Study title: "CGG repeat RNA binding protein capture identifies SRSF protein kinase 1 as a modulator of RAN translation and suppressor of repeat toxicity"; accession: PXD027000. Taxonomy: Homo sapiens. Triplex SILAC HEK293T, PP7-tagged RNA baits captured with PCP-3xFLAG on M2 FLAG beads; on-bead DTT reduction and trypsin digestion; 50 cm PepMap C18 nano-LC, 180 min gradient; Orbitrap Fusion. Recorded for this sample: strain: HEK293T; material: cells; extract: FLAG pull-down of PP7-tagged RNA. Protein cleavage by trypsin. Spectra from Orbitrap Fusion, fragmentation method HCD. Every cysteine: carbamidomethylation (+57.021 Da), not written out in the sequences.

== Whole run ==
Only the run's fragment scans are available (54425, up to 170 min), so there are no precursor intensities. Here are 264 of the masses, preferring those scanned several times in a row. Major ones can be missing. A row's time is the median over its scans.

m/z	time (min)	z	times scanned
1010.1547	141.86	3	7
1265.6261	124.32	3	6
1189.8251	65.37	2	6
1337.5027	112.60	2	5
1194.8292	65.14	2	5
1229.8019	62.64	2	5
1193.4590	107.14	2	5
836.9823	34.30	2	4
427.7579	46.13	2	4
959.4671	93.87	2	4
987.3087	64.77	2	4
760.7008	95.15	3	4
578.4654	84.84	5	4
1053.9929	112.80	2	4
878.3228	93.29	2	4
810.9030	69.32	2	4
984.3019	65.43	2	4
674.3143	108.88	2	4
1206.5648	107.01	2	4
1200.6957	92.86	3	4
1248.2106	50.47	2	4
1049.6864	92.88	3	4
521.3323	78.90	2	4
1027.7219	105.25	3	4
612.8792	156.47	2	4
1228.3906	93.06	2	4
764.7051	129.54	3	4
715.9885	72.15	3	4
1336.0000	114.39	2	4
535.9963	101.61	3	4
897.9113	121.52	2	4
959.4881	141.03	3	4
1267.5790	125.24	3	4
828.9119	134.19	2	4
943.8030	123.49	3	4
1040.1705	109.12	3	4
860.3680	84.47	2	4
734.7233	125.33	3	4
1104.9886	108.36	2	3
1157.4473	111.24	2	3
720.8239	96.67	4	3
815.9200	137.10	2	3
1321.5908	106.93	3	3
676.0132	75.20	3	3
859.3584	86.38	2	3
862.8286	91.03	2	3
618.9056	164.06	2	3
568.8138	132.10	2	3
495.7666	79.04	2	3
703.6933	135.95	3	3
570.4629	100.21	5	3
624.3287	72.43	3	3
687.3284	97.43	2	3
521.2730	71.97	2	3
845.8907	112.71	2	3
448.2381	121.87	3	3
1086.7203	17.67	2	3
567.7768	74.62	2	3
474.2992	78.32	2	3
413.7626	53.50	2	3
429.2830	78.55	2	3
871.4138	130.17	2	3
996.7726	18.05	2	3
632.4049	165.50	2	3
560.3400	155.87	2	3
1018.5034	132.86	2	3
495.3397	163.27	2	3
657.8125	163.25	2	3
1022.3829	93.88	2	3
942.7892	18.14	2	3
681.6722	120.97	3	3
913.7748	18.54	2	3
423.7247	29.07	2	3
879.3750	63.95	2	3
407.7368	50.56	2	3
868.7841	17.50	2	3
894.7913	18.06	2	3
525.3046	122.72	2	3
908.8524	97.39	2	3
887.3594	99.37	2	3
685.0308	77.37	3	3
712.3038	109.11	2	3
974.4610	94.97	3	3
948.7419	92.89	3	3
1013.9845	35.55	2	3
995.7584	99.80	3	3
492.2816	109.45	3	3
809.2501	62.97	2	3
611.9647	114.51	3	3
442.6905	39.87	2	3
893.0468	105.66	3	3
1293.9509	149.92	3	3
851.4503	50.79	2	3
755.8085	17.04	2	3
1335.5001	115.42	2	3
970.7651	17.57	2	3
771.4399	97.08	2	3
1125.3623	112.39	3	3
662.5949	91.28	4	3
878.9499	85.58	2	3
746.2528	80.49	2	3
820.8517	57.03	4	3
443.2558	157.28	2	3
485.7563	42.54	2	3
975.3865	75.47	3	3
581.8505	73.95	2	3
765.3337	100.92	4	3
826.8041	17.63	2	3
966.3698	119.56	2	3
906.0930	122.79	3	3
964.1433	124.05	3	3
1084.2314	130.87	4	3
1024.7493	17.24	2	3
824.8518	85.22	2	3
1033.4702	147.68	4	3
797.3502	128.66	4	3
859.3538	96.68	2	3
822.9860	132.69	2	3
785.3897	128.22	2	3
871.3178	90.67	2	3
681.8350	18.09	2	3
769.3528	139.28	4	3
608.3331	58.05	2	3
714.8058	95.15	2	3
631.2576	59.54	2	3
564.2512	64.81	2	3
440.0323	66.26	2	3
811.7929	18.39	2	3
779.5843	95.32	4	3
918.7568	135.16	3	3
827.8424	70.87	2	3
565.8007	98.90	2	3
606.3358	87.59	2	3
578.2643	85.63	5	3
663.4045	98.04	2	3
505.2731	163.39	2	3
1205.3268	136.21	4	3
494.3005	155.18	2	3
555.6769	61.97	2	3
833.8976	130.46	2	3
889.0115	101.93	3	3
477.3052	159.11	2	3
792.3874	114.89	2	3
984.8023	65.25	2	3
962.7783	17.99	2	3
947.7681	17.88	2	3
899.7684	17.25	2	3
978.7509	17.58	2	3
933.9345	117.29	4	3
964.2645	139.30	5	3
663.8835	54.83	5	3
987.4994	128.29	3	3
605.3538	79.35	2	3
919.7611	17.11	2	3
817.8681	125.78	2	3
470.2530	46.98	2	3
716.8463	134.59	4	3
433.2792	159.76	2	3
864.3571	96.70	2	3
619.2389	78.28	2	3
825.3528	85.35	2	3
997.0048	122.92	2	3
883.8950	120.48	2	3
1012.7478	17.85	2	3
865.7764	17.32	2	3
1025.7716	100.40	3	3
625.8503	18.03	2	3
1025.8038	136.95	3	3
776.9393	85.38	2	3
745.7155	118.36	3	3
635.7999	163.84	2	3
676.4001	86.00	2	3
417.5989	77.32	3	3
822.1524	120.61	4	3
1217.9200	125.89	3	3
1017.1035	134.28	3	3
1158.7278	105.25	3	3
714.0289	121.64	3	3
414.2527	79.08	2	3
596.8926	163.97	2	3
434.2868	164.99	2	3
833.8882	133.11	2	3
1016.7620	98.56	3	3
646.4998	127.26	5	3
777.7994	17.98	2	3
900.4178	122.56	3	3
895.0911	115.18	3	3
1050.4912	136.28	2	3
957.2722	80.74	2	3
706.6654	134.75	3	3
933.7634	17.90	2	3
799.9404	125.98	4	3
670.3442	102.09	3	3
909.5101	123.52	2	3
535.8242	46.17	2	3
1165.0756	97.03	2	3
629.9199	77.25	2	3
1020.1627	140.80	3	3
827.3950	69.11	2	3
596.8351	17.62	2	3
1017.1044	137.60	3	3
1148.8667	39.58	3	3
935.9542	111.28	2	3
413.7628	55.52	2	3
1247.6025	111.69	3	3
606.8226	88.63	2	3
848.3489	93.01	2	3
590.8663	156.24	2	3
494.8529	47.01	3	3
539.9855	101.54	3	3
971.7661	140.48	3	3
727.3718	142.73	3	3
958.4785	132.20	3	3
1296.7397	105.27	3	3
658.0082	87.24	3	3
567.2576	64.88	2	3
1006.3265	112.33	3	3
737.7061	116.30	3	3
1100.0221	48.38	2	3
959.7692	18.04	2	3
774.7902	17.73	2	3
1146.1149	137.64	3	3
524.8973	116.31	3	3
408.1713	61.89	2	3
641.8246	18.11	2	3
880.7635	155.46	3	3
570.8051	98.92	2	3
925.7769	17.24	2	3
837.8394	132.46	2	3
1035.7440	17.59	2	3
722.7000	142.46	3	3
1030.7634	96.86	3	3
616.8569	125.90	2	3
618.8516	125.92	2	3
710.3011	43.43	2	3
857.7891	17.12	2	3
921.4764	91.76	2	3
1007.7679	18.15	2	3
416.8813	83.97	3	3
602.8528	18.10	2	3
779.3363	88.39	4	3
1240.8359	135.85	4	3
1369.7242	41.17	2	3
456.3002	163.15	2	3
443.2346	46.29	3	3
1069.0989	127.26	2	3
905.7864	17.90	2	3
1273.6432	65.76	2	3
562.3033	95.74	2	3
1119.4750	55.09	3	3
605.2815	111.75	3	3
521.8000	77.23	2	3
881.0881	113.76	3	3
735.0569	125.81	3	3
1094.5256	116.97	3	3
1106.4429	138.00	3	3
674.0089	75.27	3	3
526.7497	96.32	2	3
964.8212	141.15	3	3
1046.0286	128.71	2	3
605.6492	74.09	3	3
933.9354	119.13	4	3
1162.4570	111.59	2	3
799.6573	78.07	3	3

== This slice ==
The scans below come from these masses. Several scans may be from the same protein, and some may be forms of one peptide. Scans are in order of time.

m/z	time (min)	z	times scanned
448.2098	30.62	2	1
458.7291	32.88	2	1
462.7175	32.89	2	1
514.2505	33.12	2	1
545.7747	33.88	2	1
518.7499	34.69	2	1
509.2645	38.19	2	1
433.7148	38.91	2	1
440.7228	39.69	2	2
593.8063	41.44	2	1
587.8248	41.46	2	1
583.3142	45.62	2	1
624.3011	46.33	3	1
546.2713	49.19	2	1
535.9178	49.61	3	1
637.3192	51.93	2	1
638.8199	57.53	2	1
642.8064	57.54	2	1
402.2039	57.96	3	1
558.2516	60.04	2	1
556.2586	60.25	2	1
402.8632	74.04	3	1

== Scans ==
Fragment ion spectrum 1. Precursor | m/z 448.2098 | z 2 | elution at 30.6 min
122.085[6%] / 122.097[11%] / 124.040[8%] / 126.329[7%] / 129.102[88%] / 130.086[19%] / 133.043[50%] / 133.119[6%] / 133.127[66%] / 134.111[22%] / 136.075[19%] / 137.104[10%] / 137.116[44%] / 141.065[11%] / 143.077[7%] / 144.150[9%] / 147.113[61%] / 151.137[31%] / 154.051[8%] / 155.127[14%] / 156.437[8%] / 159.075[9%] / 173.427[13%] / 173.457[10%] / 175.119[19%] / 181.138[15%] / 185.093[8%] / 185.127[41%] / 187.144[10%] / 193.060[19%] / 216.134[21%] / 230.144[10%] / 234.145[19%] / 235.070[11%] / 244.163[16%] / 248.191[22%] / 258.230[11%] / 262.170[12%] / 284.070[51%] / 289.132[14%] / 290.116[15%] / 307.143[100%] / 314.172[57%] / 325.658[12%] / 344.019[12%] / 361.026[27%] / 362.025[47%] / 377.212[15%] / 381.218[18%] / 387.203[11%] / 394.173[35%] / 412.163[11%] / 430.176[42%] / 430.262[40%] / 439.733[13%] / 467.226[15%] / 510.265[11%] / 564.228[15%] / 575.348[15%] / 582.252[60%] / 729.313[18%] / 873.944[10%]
First choice: R(+10)GGADDER(+10)
ID confidence: possible, 55%
Close rivals: n/a
Protein: Eukaryotic translation initiation factor 3 subunit A (EIF3A, Q14152), if the peptide is right
Peak labels: y1 185.127; y2 314.172; b5 467.226; b6 582.252; y7 729.313

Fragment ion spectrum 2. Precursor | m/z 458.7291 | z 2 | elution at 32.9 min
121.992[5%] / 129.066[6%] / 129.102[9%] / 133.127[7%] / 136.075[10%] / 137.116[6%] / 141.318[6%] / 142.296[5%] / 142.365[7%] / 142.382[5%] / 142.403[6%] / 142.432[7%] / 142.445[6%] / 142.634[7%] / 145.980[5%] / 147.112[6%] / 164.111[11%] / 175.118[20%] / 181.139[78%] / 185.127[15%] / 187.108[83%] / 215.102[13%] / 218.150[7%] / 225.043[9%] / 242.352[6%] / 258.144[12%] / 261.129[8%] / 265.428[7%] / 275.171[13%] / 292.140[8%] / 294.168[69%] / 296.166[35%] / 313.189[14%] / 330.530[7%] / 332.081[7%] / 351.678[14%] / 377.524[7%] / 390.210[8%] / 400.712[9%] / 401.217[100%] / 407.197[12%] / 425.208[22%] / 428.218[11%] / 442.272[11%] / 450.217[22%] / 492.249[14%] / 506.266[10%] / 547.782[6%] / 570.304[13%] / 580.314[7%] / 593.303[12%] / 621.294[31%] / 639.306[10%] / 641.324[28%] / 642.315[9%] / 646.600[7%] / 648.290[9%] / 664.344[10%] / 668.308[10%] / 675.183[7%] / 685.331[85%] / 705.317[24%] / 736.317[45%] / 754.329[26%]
First choice: DVDR(+6)EDR(+6)
ID confidence: confident, 99%
Close rivals: n/a
Protein: Eukaryotic translation initiation factor 3 subunit A (EIF3A, Q14152)
Peak labels: y1-NH3 164.111; y1 181.139; a2 187.108; b2 215.102; y4++ 294.168; y2 296.166; y5++ 351.678; y6++ 401.217; y3-H2O 407.197; y3 425.208; p-NH3++ 450.217; b4 492.249; int(VDR(+6)E) 506.266; y4-NH3 570.304; b5 621.294; y5-NH3 685.331; b6 736.317

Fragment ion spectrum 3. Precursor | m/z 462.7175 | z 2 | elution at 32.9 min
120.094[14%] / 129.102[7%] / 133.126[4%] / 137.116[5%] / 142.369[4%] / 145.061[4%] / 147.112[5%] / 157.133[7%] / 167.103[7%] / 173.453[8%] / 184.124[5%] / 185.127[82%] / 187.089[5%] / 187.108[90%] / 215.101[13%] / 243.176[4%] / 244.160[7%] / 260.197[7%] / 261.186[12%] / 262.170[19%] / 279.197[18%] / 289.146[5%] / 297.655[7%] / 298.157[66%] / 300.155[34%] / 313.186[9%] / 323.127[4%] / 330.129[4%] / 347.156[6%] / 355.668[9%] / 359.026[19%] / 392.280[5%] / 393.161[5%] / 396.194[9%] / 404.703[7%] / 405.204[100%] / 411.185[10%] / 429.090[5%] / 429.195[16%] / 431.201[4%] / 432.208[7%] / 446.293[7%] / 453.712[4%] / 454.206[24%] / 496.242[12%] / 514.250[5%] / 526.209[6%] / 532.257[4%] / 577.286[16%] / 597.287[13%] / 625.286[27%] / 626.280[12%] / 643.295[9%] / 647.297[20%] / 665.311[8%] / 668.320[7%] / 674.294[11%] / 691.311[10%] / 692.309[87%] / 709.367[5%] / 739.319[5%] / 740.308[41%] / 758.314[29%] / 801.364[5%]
Relative to scan 2, this peptide measures about 7.98 Da heavier. Recurring here: scan 2's b2. Shifted by that mass, divided by the ion's charge: that scan's y4++ to 298.157, y5++ to 355.668, y6++ to 405.204.
First choice: DVDR(+10)EDR(+10)
ID confidence: confident, 99%
Close rivals: n/a
Protein: Eukaryotic translation initiation factor 3 subunit A (EIF3A, Q14152)
Peak labels: y1 185.127; a2 187.108; b2 215.101; y4++ 298.157; y2 300.155; b3 330.129; y5-NH3++ 347.156; y5++ 355.668; y6-H2O++ 396.194; y6++ 405.204; y3-H2O 411.185; y3 429.195; p-H2O++ 453.712; p-NH3++ 454.206; b4 496.242; int(DR(+10)ED) 526.209; a5 597.287; b5 625.286; b6 740.308

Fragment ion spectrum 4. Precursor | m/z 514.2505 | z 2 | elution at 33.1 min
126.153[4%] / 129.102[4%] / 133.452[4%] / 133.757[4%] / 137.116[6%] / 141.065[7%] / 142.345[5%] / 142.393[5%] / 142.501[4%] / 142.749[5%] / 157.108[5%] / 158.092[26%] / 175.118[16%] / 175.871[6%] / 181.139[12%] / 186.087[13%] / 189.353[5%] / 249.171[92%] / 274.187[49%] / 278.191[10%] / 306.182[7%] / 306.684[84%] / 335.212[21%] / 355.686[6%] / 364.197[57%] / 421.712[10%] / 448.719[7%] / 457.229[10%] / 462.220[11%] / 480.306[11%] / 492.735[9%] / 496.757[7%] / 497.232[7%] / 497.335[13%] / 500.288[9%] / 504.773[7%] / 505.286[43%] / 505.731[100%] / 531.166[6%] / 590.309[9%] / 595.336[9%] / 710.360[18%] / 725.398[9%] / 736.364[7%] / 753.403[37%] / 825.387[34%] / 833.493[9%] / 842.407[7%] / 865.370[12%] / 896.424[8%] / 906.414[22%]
First choice: NADDDR(+6)GPR(+6)
ID confidence: confident, 99%
Close rivals: n/a
Protein: Eukaryotic translation initiation factor 3 subunit A (EIF3A, Q14152)
Peak labels: a2 158.092; y1 181.139; b2 186.087; y4++ 249.171; y2 278.191; y5++ 306.684; y3 335.212; y6-NH3++ 355.686; y6++ 364.197; y7++ 421.712; y8-NH3++ 448.719; y8++ 457.229; y4-NH3 480.306; y4 497.335; p-NH3++ 505.731; b5 531.166; y5-NH3 595.336; y6-NH3 710.360; y7-NH3 825.387; y7 842.407; y8-NH3 896.424

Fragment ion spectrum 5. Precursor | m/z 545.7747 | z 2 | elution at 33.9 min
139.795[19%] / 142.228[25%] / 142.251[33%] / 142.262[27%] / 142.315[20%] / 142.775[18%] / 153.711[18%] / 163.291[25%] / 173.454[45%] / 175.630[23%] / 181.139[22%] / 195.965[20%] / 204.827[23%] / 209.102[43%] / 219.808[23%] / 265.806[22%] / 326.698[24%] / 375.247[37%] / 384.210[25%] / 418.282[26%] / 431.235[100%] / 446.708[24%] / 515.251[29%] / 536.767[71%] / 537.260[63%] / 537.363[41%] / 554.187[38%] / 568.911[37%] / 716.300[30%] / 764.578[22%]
First choice: HADDDR(+6)PPR(+6)
ID confidence: confident, 99%
Close rivals: n/a
Protein: Eukaryotic translation initiation factor 3 subunit A (EIF3A, Q14152)
Peak labels: y1 181.139; b2 209.102; y5++ 326.698; y3 375.247; y6++ 384.210; b8-H2O++ 446.708; p-H2O++ 536.767; p-NH3++ 537.260; y4 537.363; b5 554.187; b6 716.300

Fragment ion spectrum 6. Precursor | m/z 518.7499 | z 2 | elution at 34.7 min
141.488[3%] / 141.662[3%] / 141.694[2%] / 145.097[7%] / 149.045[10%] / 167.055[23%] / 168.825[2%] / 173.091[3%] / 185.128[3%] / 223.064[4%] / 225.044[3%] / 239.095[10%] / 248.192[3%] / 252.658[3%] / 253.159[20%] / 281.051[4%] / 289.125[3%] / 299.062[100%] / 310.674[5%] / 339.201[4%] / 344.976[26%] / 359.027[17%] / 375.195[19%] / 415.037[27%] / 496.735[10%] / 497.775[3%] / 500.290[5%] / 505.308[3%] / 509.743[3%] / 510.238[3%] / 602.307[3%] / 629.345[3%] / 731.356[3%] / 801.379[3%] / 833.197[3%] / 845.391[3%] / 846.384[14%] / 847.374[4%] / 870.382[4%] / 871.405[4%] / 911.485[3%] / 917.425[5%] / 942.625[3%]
First choice: TADEDR(+10)GPR(+10)
ID confidence: confident, 99%
Close rivals: n/a
Protein: Eukaryotic translation initiation factor 3 subunit A (EIF3A, Q14152)
Peak labels: a2 145.097; b2 173.091; y1 185.128; y4++ 253.159; y5++ 310.674; y3 339.201; y6++ 375.195; y4 505.308; p-H2O++ 509.743; p-NH3++ 510.238; y7-NH3 847.374; y8-H2O 917.425

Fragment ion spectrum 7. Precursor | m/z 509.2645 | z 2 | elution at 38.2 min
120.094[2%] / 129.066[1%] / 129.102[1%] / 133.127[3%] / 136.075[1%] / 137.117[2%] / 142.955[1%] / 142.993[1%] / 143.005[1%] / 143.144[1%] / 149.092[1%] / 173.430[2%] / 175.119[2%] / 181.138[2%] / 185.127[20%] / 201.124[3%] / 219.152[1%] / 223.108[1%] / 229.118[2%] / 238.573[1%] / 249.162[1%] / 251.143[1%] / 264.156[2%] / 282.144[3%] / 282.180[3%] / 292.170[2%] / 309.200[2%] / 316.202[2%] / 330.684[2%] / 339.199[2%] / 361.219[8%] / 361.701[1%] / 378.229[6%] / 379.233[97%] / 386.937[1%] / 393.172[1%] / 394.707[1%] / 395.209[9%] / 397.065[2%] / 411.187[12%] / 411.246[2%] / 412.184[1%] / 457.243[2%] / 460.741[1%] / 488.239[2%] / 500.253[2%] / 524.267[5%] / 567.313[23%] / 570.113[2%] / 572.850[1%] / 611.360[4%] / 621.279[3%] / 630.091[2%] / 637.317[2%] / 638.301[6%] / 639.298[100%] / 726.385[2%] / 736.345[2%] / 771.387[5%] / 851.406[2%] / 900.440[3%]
First choice: VEER(+10)DPPR(+10)
ID confidence: confident, 99%
Close rivals: n/a
Protein: Eukaryotic translation initiation factor 3 subunit A (EIF3A, Q14152)
Peak labels: y1 185.127; a2 201.124; b2 229.118; int(R(+10)D) 282.144; y2 282.180; y5++ 330.684; y3-H2O 361.219; y3 379.233; y6++ 395.209; int(ER(+10)D) 411.187; b4 524.267; b5 639.298; b6 736.345; y7-H2O 900.440

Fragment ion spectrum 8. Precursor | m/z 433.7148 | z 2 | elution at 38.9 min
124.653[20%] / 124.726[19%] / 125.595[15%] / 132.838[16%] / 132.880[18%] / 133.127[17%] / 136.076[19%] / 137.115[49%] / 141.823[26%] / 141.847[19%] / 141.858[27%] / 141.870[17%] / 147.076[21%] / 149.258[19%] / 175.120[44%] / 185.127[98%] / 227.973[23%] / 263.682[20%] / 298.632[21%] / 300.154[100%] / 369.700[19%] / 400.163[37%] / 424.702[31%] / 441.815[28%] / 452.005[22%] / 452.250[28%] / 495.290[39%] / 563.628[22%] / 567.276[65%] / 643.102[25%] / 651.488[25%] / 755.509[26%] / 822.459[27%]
First choice: R(+10)GLDDDR(+10)
ID confidence: probable, 95%
Close rivals: n/a
Protein: Eukaryotic translation initiation factor 3 subunit A (EIF3A, Q14152)
Peak labels: y1 185.127; y2 300.154; p-H2O++ 424.702; b4 452.250; b5 567.276

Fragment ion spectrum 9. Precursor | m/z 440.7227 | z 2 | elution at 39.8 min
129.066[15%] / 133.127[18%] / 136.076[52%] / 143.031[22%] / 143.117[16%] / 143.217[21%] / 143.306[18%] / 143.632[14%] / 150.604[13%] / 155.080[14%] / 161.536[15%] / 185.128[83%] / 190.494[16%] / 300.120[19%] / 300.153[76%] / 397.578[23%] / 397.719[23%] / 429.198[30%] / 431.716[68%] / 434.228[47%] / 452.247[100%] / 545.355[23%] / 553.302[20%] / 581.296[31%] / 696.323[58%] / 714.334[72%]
First choice: R(+10)GLDEDR(+10)
ID confidence: confident, 98%
Close rivals: n/a
Protein: Eukaryotic translation initiation factor 3 subunit A (EIF3A, Q14152)
Peak labels: y1 185.128; y2 300.153; y3 429.198; p-H2O++ 431.716; b4 452.247; a5 553.302; b5 581.296; b6 696.323; y6 714.334

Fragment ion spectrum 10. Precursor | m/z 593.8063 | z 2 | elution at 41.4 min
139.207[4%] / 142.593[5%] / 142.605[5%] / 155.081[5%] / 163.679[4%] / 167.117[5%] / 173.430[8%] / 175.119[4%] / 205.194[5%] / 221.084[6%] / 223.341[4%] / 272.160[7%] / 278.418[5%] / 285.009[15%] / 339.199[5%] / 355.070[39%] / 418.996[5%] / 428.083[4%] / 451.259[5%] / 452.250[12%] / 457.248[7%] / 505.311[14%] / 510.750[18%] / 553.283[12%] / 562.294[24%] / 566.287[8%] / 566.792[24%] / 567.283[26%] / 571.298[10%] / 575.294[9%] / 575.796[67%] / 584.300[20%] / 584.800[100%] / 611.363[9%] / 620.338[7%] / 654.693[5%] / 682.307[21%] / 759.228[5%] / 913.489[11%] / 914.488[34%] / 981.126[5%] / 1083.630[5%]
Compared with scan 8, the neutral mass is about 320.18 Da heavier. Recurring here: that scan's b4 and b5. Moved by the same mass: scan 8's y1 to 505.311 (y4 here), y2 to 620.338 (y5 here).
First choice: R(+10)GLDDDR(+10)GPR(+10)
ID confidence: confident, 99%
Close rivals: n/a
Protein: Eukaryotic translation initiation factor 3 subunit A (EIF3A, Q14152)
Peak labels: y1-H2O 167.117; y3 339.199; b4 452.250; y4 505.311; y9++ 510.750; b5 567.283; p-H2O++ 584.800; y5 620.338; b6 682.307

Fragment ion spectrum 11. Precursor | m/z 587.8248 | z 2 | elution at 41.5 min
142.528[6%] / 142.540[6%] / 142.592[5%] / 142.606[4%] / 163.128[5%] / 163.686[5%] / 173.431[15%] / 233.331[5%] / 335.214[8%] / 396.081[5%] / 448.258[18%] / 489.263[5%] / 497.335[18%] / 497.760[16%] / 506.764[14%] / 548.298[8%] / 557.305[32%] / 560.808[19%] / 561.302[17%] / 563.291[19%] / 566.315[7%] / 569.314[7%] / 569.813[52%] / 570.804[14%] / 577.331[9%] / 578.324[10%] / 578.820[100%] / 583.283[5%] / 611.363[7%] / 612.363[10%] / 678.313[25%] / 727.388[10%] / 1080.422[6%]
First choice: R(+6)GLDDDR(+6)GPR(+6)
ID confidence: confident, 99%
Close rivals: n/a
Protein: Eukaryotic translation initiation factor 3 subunit A (EIF3A, Q14152)
Peak labels: y1-H2O 163.128; y3 335.214; b4 448.258; y4 497.335; b9++ 497.760; y9++ 506.764; b5 563.291; p-H2O++ 578.820; y5 612.363; b6 678.313; y6 727.388

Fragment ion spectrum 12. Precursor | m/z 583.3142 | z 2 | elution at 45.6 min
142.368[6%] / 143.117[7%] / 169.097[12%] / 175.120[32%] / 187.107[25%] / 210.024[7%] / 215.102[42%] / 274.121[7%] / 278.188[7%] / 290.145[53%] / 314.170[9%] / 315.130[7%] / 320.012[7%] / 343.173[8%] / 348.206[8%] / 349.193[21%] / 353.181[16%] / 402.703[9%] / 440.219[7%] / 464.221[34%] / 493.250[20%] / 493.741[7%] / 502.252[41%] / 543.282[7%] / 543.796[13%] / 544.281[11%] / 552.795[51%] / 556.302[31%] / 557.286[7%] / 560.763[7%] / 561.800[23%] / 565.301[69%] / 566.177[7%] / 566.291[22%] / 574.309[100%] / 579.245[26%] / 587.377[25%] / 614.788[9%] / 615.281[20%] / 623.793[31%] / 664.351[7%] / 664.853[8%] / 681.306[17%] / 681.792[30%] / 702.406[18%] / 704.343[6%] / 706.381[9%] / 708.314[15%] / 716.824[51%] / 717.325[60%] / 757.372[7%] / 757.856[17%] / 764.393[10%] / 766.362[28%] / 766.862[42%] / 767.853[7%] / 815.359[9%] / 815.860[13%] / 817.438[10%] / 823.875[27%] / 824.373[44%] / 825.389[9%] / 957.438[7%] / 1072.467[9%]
First choice: R(+6)ADDDR(+6)FPR(+6)
ID confidence: confident, 99%
Close rivals: n/a
Protein: Eukaryotic translation initiation factor 3 subunit A (EIF3A, Q14152)
Peak labels: y2 278.188; b3 349.193; b4 464.221; b8++ 493.250; y8-NH3++ 493.741; y8++ 502.252; p-H2O++ 574.309; b5 579.245; y4 587.377; y5 702.406; y6 817.438

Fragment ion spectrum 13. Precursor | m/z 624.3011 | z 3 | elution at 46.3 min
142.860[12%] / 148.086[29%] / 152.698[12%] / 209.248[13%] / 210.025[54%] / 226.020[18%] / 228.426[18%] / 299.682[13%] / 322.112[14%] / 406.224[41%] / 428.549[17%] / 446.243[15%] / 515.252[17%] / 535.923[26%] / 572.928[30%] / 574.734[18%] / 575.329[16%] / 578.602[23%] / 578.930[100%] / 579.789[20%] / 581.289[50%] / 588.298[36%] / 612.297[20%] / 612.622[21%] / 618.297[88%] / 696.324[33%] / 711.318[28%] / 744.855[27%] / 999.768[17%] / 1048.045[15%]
First choice: unknown

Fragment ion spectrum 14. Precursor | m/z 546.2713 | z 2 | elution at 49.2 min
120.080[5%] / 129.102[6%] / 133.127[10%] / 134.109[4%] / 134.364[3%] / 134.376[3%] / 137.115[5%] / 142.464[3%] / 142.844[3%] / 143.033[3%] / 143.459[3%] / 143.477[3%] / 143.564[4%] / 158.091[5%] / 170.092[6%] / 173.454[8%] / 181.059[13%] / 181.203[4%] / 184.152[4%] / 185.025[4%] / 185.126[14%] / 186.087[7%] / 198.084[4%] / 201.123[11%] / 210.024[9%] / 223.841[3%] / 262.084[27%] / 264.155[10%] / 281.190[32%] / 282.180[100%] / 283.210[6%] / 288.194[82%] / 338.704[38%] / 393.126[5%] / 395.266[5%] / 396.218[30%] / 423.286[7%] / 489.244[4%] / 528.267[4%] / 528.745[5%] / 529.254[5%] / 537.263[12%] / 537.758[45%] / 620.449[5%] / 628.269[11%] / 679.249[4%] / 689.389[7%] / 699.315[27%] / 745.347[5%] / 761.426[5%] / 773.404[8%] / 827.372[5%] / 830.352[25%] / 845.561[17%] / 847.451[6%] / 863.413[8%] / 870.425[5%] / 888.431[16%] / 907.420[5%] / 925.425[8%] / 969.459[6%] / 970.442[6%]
First choice: NADDDR(+10)IPR(+10)
ID confidence: confident, 99%
Close rivals: n/a
Protein: Eukaryotic translation initiation factor 3 subunit A (EIF3A, Q14152)
Peak labels: a2 158.091; y1 185.126; b2 186.087; y4++ 281.190; y2 282.180; y5++ 338.704; y3 395.266; y6++ 396.218; y8++ 489.244; p-H2O++ 537.263; p-NH3++ 537.758; y6-H2O 773.404; y7-H2O 888.431; b8 907.420

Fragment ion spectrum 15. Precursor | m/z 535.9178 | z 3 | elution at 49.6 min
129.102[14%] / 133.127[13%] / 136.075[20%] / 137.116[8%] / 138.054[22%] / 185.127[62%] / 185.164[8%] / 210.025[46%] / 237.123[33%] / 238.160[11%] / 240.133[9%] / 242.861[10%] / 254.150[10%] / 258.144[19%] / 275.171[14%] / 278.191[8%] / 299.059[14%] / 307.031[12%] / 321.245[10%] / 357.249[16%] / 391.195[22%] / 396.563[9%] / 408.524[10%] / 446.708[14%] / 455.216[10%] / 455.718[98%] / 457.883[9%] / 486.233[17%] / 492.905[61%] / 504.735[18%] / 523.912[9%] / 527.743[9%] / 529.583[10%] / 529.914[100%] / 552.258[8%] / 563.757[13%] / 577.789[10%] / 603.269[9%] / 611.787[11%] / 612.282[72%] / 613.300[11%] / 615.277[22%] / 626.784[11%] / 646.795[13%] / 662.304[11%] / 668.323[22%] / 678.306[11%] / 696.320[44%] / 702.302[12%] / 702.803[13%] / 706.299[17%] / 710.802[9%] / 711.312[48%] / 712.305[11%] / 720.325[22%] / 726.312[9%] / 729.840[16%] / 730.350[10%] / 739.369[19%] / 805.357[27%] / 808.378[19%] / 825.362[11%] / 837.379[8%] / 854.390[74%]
First choice: ESR(+10)PSEER(+10)EWDR(+10)
ID confidence: confident, 99%
Close rivals: n/a
Protein: Eukaryotic translation initiation factor 3 subunit A (EIF3A, Q14152)
Peak labels: y1 185.127; int(SR(+10)) 254.150; y5++ 391.195; y9+++ 408.524; y6-H2O++ 446.708; y6++ 455.718; y3 486.233; y11+++ 492.905; p-H2O+++ 529.914; y8++ 563.757; y9-H2O++ 603.269; y9++ 612.282; y4 615.277; a6 668.323; b6-H2O 678.306; b6 696.320; b11-H2O++ 702.302; b11-NH3++ 702.803; b11++ 711.312; y11-H2O++ 729.840; b7 825.362

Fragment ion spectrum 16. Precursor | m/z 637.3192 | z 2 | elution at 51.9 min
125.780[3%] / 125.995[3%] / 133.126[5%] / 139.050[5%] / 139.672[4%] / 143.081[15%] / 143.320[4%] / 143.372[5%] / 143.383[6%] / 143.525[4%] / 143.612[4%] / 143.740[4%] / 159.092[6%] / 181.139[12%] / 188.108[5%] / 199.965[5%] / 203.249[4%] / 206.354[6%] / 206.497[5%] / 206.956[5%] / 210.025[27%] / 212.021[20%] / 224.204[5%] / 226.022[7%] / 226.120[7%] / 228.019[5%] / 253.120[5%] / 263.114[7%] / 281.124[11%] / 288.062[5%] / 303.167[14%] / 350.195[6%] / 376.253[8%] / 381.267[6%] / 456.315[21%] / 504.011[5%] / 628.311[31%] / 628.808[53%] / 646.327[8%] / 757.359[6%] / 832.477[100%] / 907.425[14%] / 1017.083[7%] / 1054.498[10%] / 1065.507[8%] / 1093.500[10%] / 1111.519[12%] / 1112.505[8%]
First choice: R(+6)GPAEESSSWR(+6)
ID confidence: confident, 99%
Close rivals: n/a
Protein: Eukaryotic translation initiation factor 3 subunit A (EIF3A, Q14152)
Peak labels: Imm-W 159.092; y1 181.139; int(GPA) 226.120; y2-NH3 350.195; y5 628.311; p-NH3++ 628.808; b6 646.327; y6 757.359; b9 907.425; y9 1054.498; a10 1065.507; b10 1093.500; y10 1111.519

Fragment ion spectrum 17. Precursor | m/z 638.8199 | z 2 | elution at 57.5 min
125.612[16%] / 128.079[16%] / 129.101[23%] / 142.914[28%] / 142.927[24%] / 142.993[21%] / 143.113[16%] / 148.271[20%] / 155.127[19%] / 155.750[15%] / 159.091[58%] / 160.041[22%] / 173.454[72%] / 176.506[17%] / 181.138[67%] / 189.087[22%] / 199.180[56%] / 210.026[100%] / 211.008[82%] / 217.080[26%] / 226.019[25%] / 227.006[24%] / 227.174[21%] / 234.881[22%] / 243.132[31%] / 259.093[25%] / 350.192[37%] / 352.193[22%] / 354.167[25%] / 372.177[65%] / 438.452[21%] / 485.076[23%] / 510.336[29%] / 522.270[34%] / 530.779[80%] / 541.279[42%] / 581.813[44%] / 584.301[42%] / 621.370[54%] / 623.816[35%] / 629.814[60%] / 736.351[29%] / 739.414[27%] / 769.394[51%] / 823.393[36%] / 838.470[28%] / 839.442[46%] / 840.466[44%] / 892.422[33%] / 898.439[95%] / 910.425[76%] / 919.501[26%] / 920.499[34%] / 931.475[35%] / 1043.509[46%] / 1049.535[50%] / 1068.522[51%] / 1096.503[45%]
First choice: SER(+6)EEVSSWR(+6)
ID confidence: confident, 99%
Close rivals: n/a
Protein: Eukaryotic translation initiation factor 3 subunit A (EIF3A, Q14152)
Peak labels: Imm-W 159.091; y1 181.138; a2 189.087; b2 217.080; y2-NH3 350.192; y8-NH3++ 522.270; y8++ 530.779; y4 541.279; p-H2O++ 629.814; b6 736.351; y6 769.394; b7 823.393; b8-H2O 892.422; y7 898.439; b8 910.425; b9 1096.503

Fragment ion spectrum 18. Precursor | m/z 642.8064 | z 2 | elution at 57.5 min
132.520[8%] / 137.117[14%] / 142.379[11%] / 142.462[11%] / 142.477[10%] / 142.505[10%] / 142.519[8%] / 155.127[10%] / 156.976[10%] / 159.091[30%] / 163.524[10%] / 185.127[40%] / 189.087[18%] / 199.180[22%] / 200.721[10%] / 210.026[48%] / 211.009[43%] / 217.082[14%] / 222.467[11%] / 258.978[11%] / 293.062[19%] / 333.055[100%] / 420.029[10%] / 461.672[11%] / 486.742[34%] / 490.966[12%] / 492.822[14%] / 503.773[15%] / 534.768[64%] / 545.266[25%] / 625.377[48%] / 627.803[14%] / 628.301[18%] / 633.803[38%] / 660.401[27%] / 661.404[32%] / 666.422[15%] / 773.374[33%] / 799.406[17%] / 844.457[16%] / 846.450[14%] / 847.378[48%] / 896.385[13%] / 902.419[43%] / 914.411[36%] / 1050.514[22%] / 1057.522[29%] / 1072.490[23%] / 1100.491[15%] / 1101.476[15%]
First choice: SER(+10)EEVSSWR(+10)
ID confidence: confident, 99%
Close rivals: n/a
Protein: Eukaryotic translation initiation factor 3 subunit A (EIF3A, Q14152)
Peak labels: Imm-W 159.091; y1 185.127; a2 189.087; b2 217.082; y8++ 534.768; y4 545.266; p-H2O++ 633.803; y6 773.374; b8-H2O 896.385; y7 902.419; b8 914.411; y8-H2O 1050.514; a9 1072.490; b9 1100.491

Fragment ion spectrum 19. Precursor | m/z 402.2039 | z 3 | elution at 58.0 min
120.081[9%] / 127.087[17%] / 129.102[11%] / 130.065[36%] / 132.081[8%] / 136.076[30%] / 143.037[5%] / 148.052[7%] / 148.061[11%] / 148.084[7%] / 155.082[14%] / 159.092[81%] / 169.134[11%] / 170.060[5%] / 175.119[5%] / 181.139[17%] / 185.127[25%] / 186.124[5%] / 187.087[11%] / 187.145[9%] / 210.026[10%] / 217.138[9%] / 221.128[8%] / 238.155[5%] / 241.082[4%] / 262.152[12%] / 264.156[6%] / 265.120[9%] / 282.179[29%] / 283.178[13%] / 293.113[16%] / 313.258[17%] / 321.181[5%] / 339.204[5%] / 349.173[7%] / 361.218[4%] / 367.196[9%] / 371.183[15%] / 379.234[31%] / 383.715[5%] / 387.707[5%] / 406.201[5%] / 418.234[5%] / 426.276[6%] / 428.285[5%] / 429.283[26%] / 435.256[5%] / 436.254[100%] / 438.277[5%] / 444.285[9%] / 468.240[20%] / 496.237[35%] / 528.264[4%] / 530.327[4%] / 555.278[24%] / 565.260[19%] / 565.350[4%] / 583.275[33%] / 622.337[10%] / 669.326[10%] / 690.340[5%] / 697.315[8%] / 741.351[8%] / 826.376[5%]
First choice: AR(+10)EESWGPPR(+10)
ID confidence: confident, 99%
Close rivals: n/a
Protein: Eukaryotic translation initiation factor 3 subunit A (EIF3A, Q14152)
Peak labels: int(GP-CO) 127.087; int(GP) 155.082; Imm-W 159.092; y1 185.127; b2-NH3 221.128; b2 238.155; y2 282.179; a3 339.204; b3 367.196; y3 379.234; y4 436.254; b4 496.237; a5 555.278; b5-H2O 565.260; b5 583.275; y5 622.337; b7 826.376

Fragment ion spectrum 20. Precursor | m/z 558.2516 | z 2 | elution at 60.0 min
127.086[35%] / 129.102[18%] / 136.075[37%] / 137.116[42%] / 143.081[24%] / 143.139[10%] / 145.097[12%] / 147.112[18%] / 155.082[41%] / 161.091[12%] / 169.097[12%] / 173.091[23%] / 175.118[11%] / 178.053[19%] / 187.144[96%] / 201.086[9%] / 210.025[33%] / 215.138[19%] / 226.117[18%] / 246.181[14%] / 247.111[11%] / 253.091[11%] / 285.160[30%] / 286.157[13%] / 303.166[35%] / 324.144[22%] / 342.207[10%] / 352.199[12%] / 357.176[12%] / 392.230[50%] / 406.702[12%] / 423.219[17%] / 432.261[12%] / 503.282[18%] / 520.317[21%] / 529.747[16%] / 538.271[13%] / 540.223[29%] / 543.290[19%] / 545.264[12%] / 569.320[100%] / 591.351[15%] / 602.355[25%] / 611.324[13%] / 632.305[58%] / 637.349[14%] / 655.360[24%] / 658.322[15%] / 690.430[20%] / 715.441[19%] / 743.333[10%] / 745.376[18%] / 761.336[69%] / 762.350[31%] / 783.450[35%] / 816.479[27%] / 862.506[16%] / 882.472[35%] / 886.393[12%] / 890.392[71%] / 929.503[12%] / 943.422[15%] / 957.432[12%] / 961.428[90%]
First choice: GPAEESSSWR(+10)
ID confidence: confident, 99%
Close rivals: n/a
Protein: Eukaryotic translation initiation factor 3 subunit A (EIF3A, Q14152)
Peak labels: a2 127.086; b2 155.082; b3 226.117; y9++ 529.747; y4 545.264; y5 632.305; y6-H2O 743.333; y6 761.336; y7 890.392; y8-H2O 943.422; y8 961.428

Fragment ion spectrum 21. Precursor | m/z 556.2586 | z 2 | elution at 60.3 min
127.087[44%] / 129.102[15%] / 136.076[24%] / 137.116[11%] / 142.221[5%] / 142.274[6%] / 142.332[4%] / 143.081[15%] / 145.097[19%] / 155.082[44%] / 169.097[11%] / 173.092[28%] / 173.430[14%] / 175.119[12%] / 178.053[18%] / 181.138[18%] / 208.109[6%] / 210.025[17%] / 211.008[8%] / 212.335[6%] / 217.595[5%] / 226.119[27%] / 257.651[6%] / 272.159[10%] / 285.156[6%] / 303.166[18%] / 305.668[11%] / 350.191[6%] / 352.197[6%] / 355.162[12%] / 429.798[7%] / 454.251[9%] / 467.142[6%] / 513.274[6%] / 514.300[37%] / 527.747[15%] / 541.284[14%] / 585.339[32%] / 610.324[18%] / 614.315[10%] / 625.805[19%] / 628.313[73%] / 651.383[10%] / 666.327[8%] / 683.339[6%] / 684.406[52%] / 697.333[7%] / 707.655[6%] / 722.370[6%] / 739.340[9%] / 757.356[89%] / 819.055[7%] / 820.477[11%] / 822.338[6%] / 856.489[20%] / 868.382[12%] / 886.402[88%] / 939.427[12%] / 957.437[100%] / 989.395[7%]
Against scan 16, the neutral mass is about 162.12 Da lighter. Recurring here: scan 16's y1, y5 and y6.
First choice: GPAEESSSWR(+6)
ID confidence: confident, 99%
Close rivals: n/a
Protein: Eukaryotic translation initiation factor 3 subunit A (EIF3A, Q14152)
Peak labels: a2 127.087; b2 155.082; int(PA) 169.097; y1 181.138; b3-H2O 208.109; b3 226.119; y2-NH3 350.191; b4 355.162; y3 454.251; y9++ 527.747; y4 541.284; y5 628.313; y6-H2O 739.340; y6 757.356; y7-H2O 868.382; y7 886.402; y8-H2O 939.427; y8 957.437

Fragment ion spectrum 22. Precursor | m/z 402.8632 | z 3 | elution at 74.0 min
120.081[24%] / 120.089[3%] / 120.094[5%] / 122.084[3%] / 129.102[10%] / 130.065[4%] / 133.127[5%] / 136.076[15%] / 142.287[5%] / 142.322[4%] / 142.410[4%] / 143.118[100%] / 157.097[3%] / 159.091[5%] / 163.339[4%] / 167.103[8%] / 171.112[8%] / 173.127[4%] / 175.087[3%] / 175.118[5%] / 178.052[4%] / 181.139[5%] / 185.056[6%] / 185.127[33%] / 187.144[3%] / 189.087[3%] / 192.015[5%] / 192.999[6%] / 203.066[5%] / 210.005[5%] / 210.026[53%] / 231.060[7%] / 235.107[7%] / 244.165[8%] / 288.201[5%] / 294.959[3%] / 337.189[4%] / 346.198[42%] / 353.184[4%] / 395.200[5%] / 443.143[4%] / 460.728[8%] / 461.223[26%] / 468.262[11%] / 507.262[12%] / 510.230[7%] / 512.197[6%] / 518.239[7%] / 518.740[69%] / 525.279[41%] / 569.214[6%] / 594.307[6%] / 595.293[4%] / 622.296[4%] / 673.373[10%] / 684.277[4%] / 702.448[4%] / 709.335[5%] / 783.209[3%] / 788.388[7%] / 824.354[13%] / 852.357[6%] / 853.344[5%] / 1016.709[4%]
First choice: GLDDDR(+10)GPWR(+10)
ID confidence: confident, 99%
Close rivals: n/a
Protein: Eukaryotic translation initiation factor 3 subunit A (EIF3A, Q14152)
Peak labels: a2 143.118; Imm-W 159.091; b2 171.112; y1 185.127; int(DD-CO) 203.066; int(DD) 231.060; y5++ 346.198; y6-NH3++ 395.200; y7++ 461.223; y3 468.262; y8-NH3++ 510.230; int(DDDR(+10)) 512.197; y8++ 518.740; y4 525.279

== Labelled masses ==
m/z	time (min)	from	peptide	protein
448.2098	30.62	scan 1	R(+10)GGADDER(+10) (uncertain)	EIF3A, if the peptide is right
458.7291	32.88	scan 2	DVDR(+6)EDR(+6)	EIF3A
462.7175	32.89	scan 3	DVDR(+10)EDR(+10)	EIF3A
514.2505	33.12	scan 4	NADDDR(+6)GPR(+6)	EIF3A
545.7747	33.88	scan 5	HADDDR(+6)PPR(+6)	EIF3A
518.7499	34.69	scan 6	TADEDR(+10)GPR(+10)	EIF3A
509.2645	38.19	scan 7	VEER(+10)DPPR(+10)	EIF3A
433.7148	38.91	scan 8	R(+10)GLDDDR(+10)	EIF3A
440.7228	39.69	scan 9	R(+10)GLDEDR(+10)	EIF3A
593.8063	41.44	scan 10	R(+10)GLDDDR(+10)GPR(+10)	EIF3A
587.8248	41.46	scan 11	R(+6)GLDDDR(+6)GPR(+6)	EIF3A
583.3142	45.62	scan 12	R(+6)ADDDR(+6)FPR(+6)	EIF3A
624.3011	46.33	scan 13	no label	-
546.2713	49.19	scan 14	NADDDR(+10)IPR(+10)	EIF3A
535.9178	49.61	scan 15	ESR(+10)PSEER(+10)EWDR(+10)	EIF3A
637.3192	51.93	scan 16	R(+6)GPAEESSSWR(+6)	EIF3A
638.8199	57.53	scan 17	SER(+6)EEVSSWR(+6)	EIF3A
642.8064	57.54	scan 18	SER(+10)EEVSSWR(+10)	EIF3A
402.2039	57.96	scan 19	AR(+10)EESWGPPR(+10)	EIF3A
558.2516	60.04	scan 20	GPAEESSSWR(+10)	EIF3A
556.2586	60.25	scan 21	GPAEESSSWR(+6)	EIF3A
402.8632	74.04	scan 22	GLDDDR(+10)GPWR(+10)	EIF3A

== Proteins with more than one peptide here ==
- Scans 2, 3, 4, 5, 6, 7, 8, 9, 10, 11, 12, 14, 15, 16, 17, 18, 19, 20, 21 and 22: 16 peptides of Eukaryotic translation initiation factor 3 subunit A (EIF3A, Q14152). These scans cover residues 1011-1026, 1031-1039, 1062-1080, 1112-1130, 1151-1159, 1184-1205, 1232-1238, 1250-1260, 1302-1311 and 1321-1328 of its 1382 residues. Scan 1 may belong here too.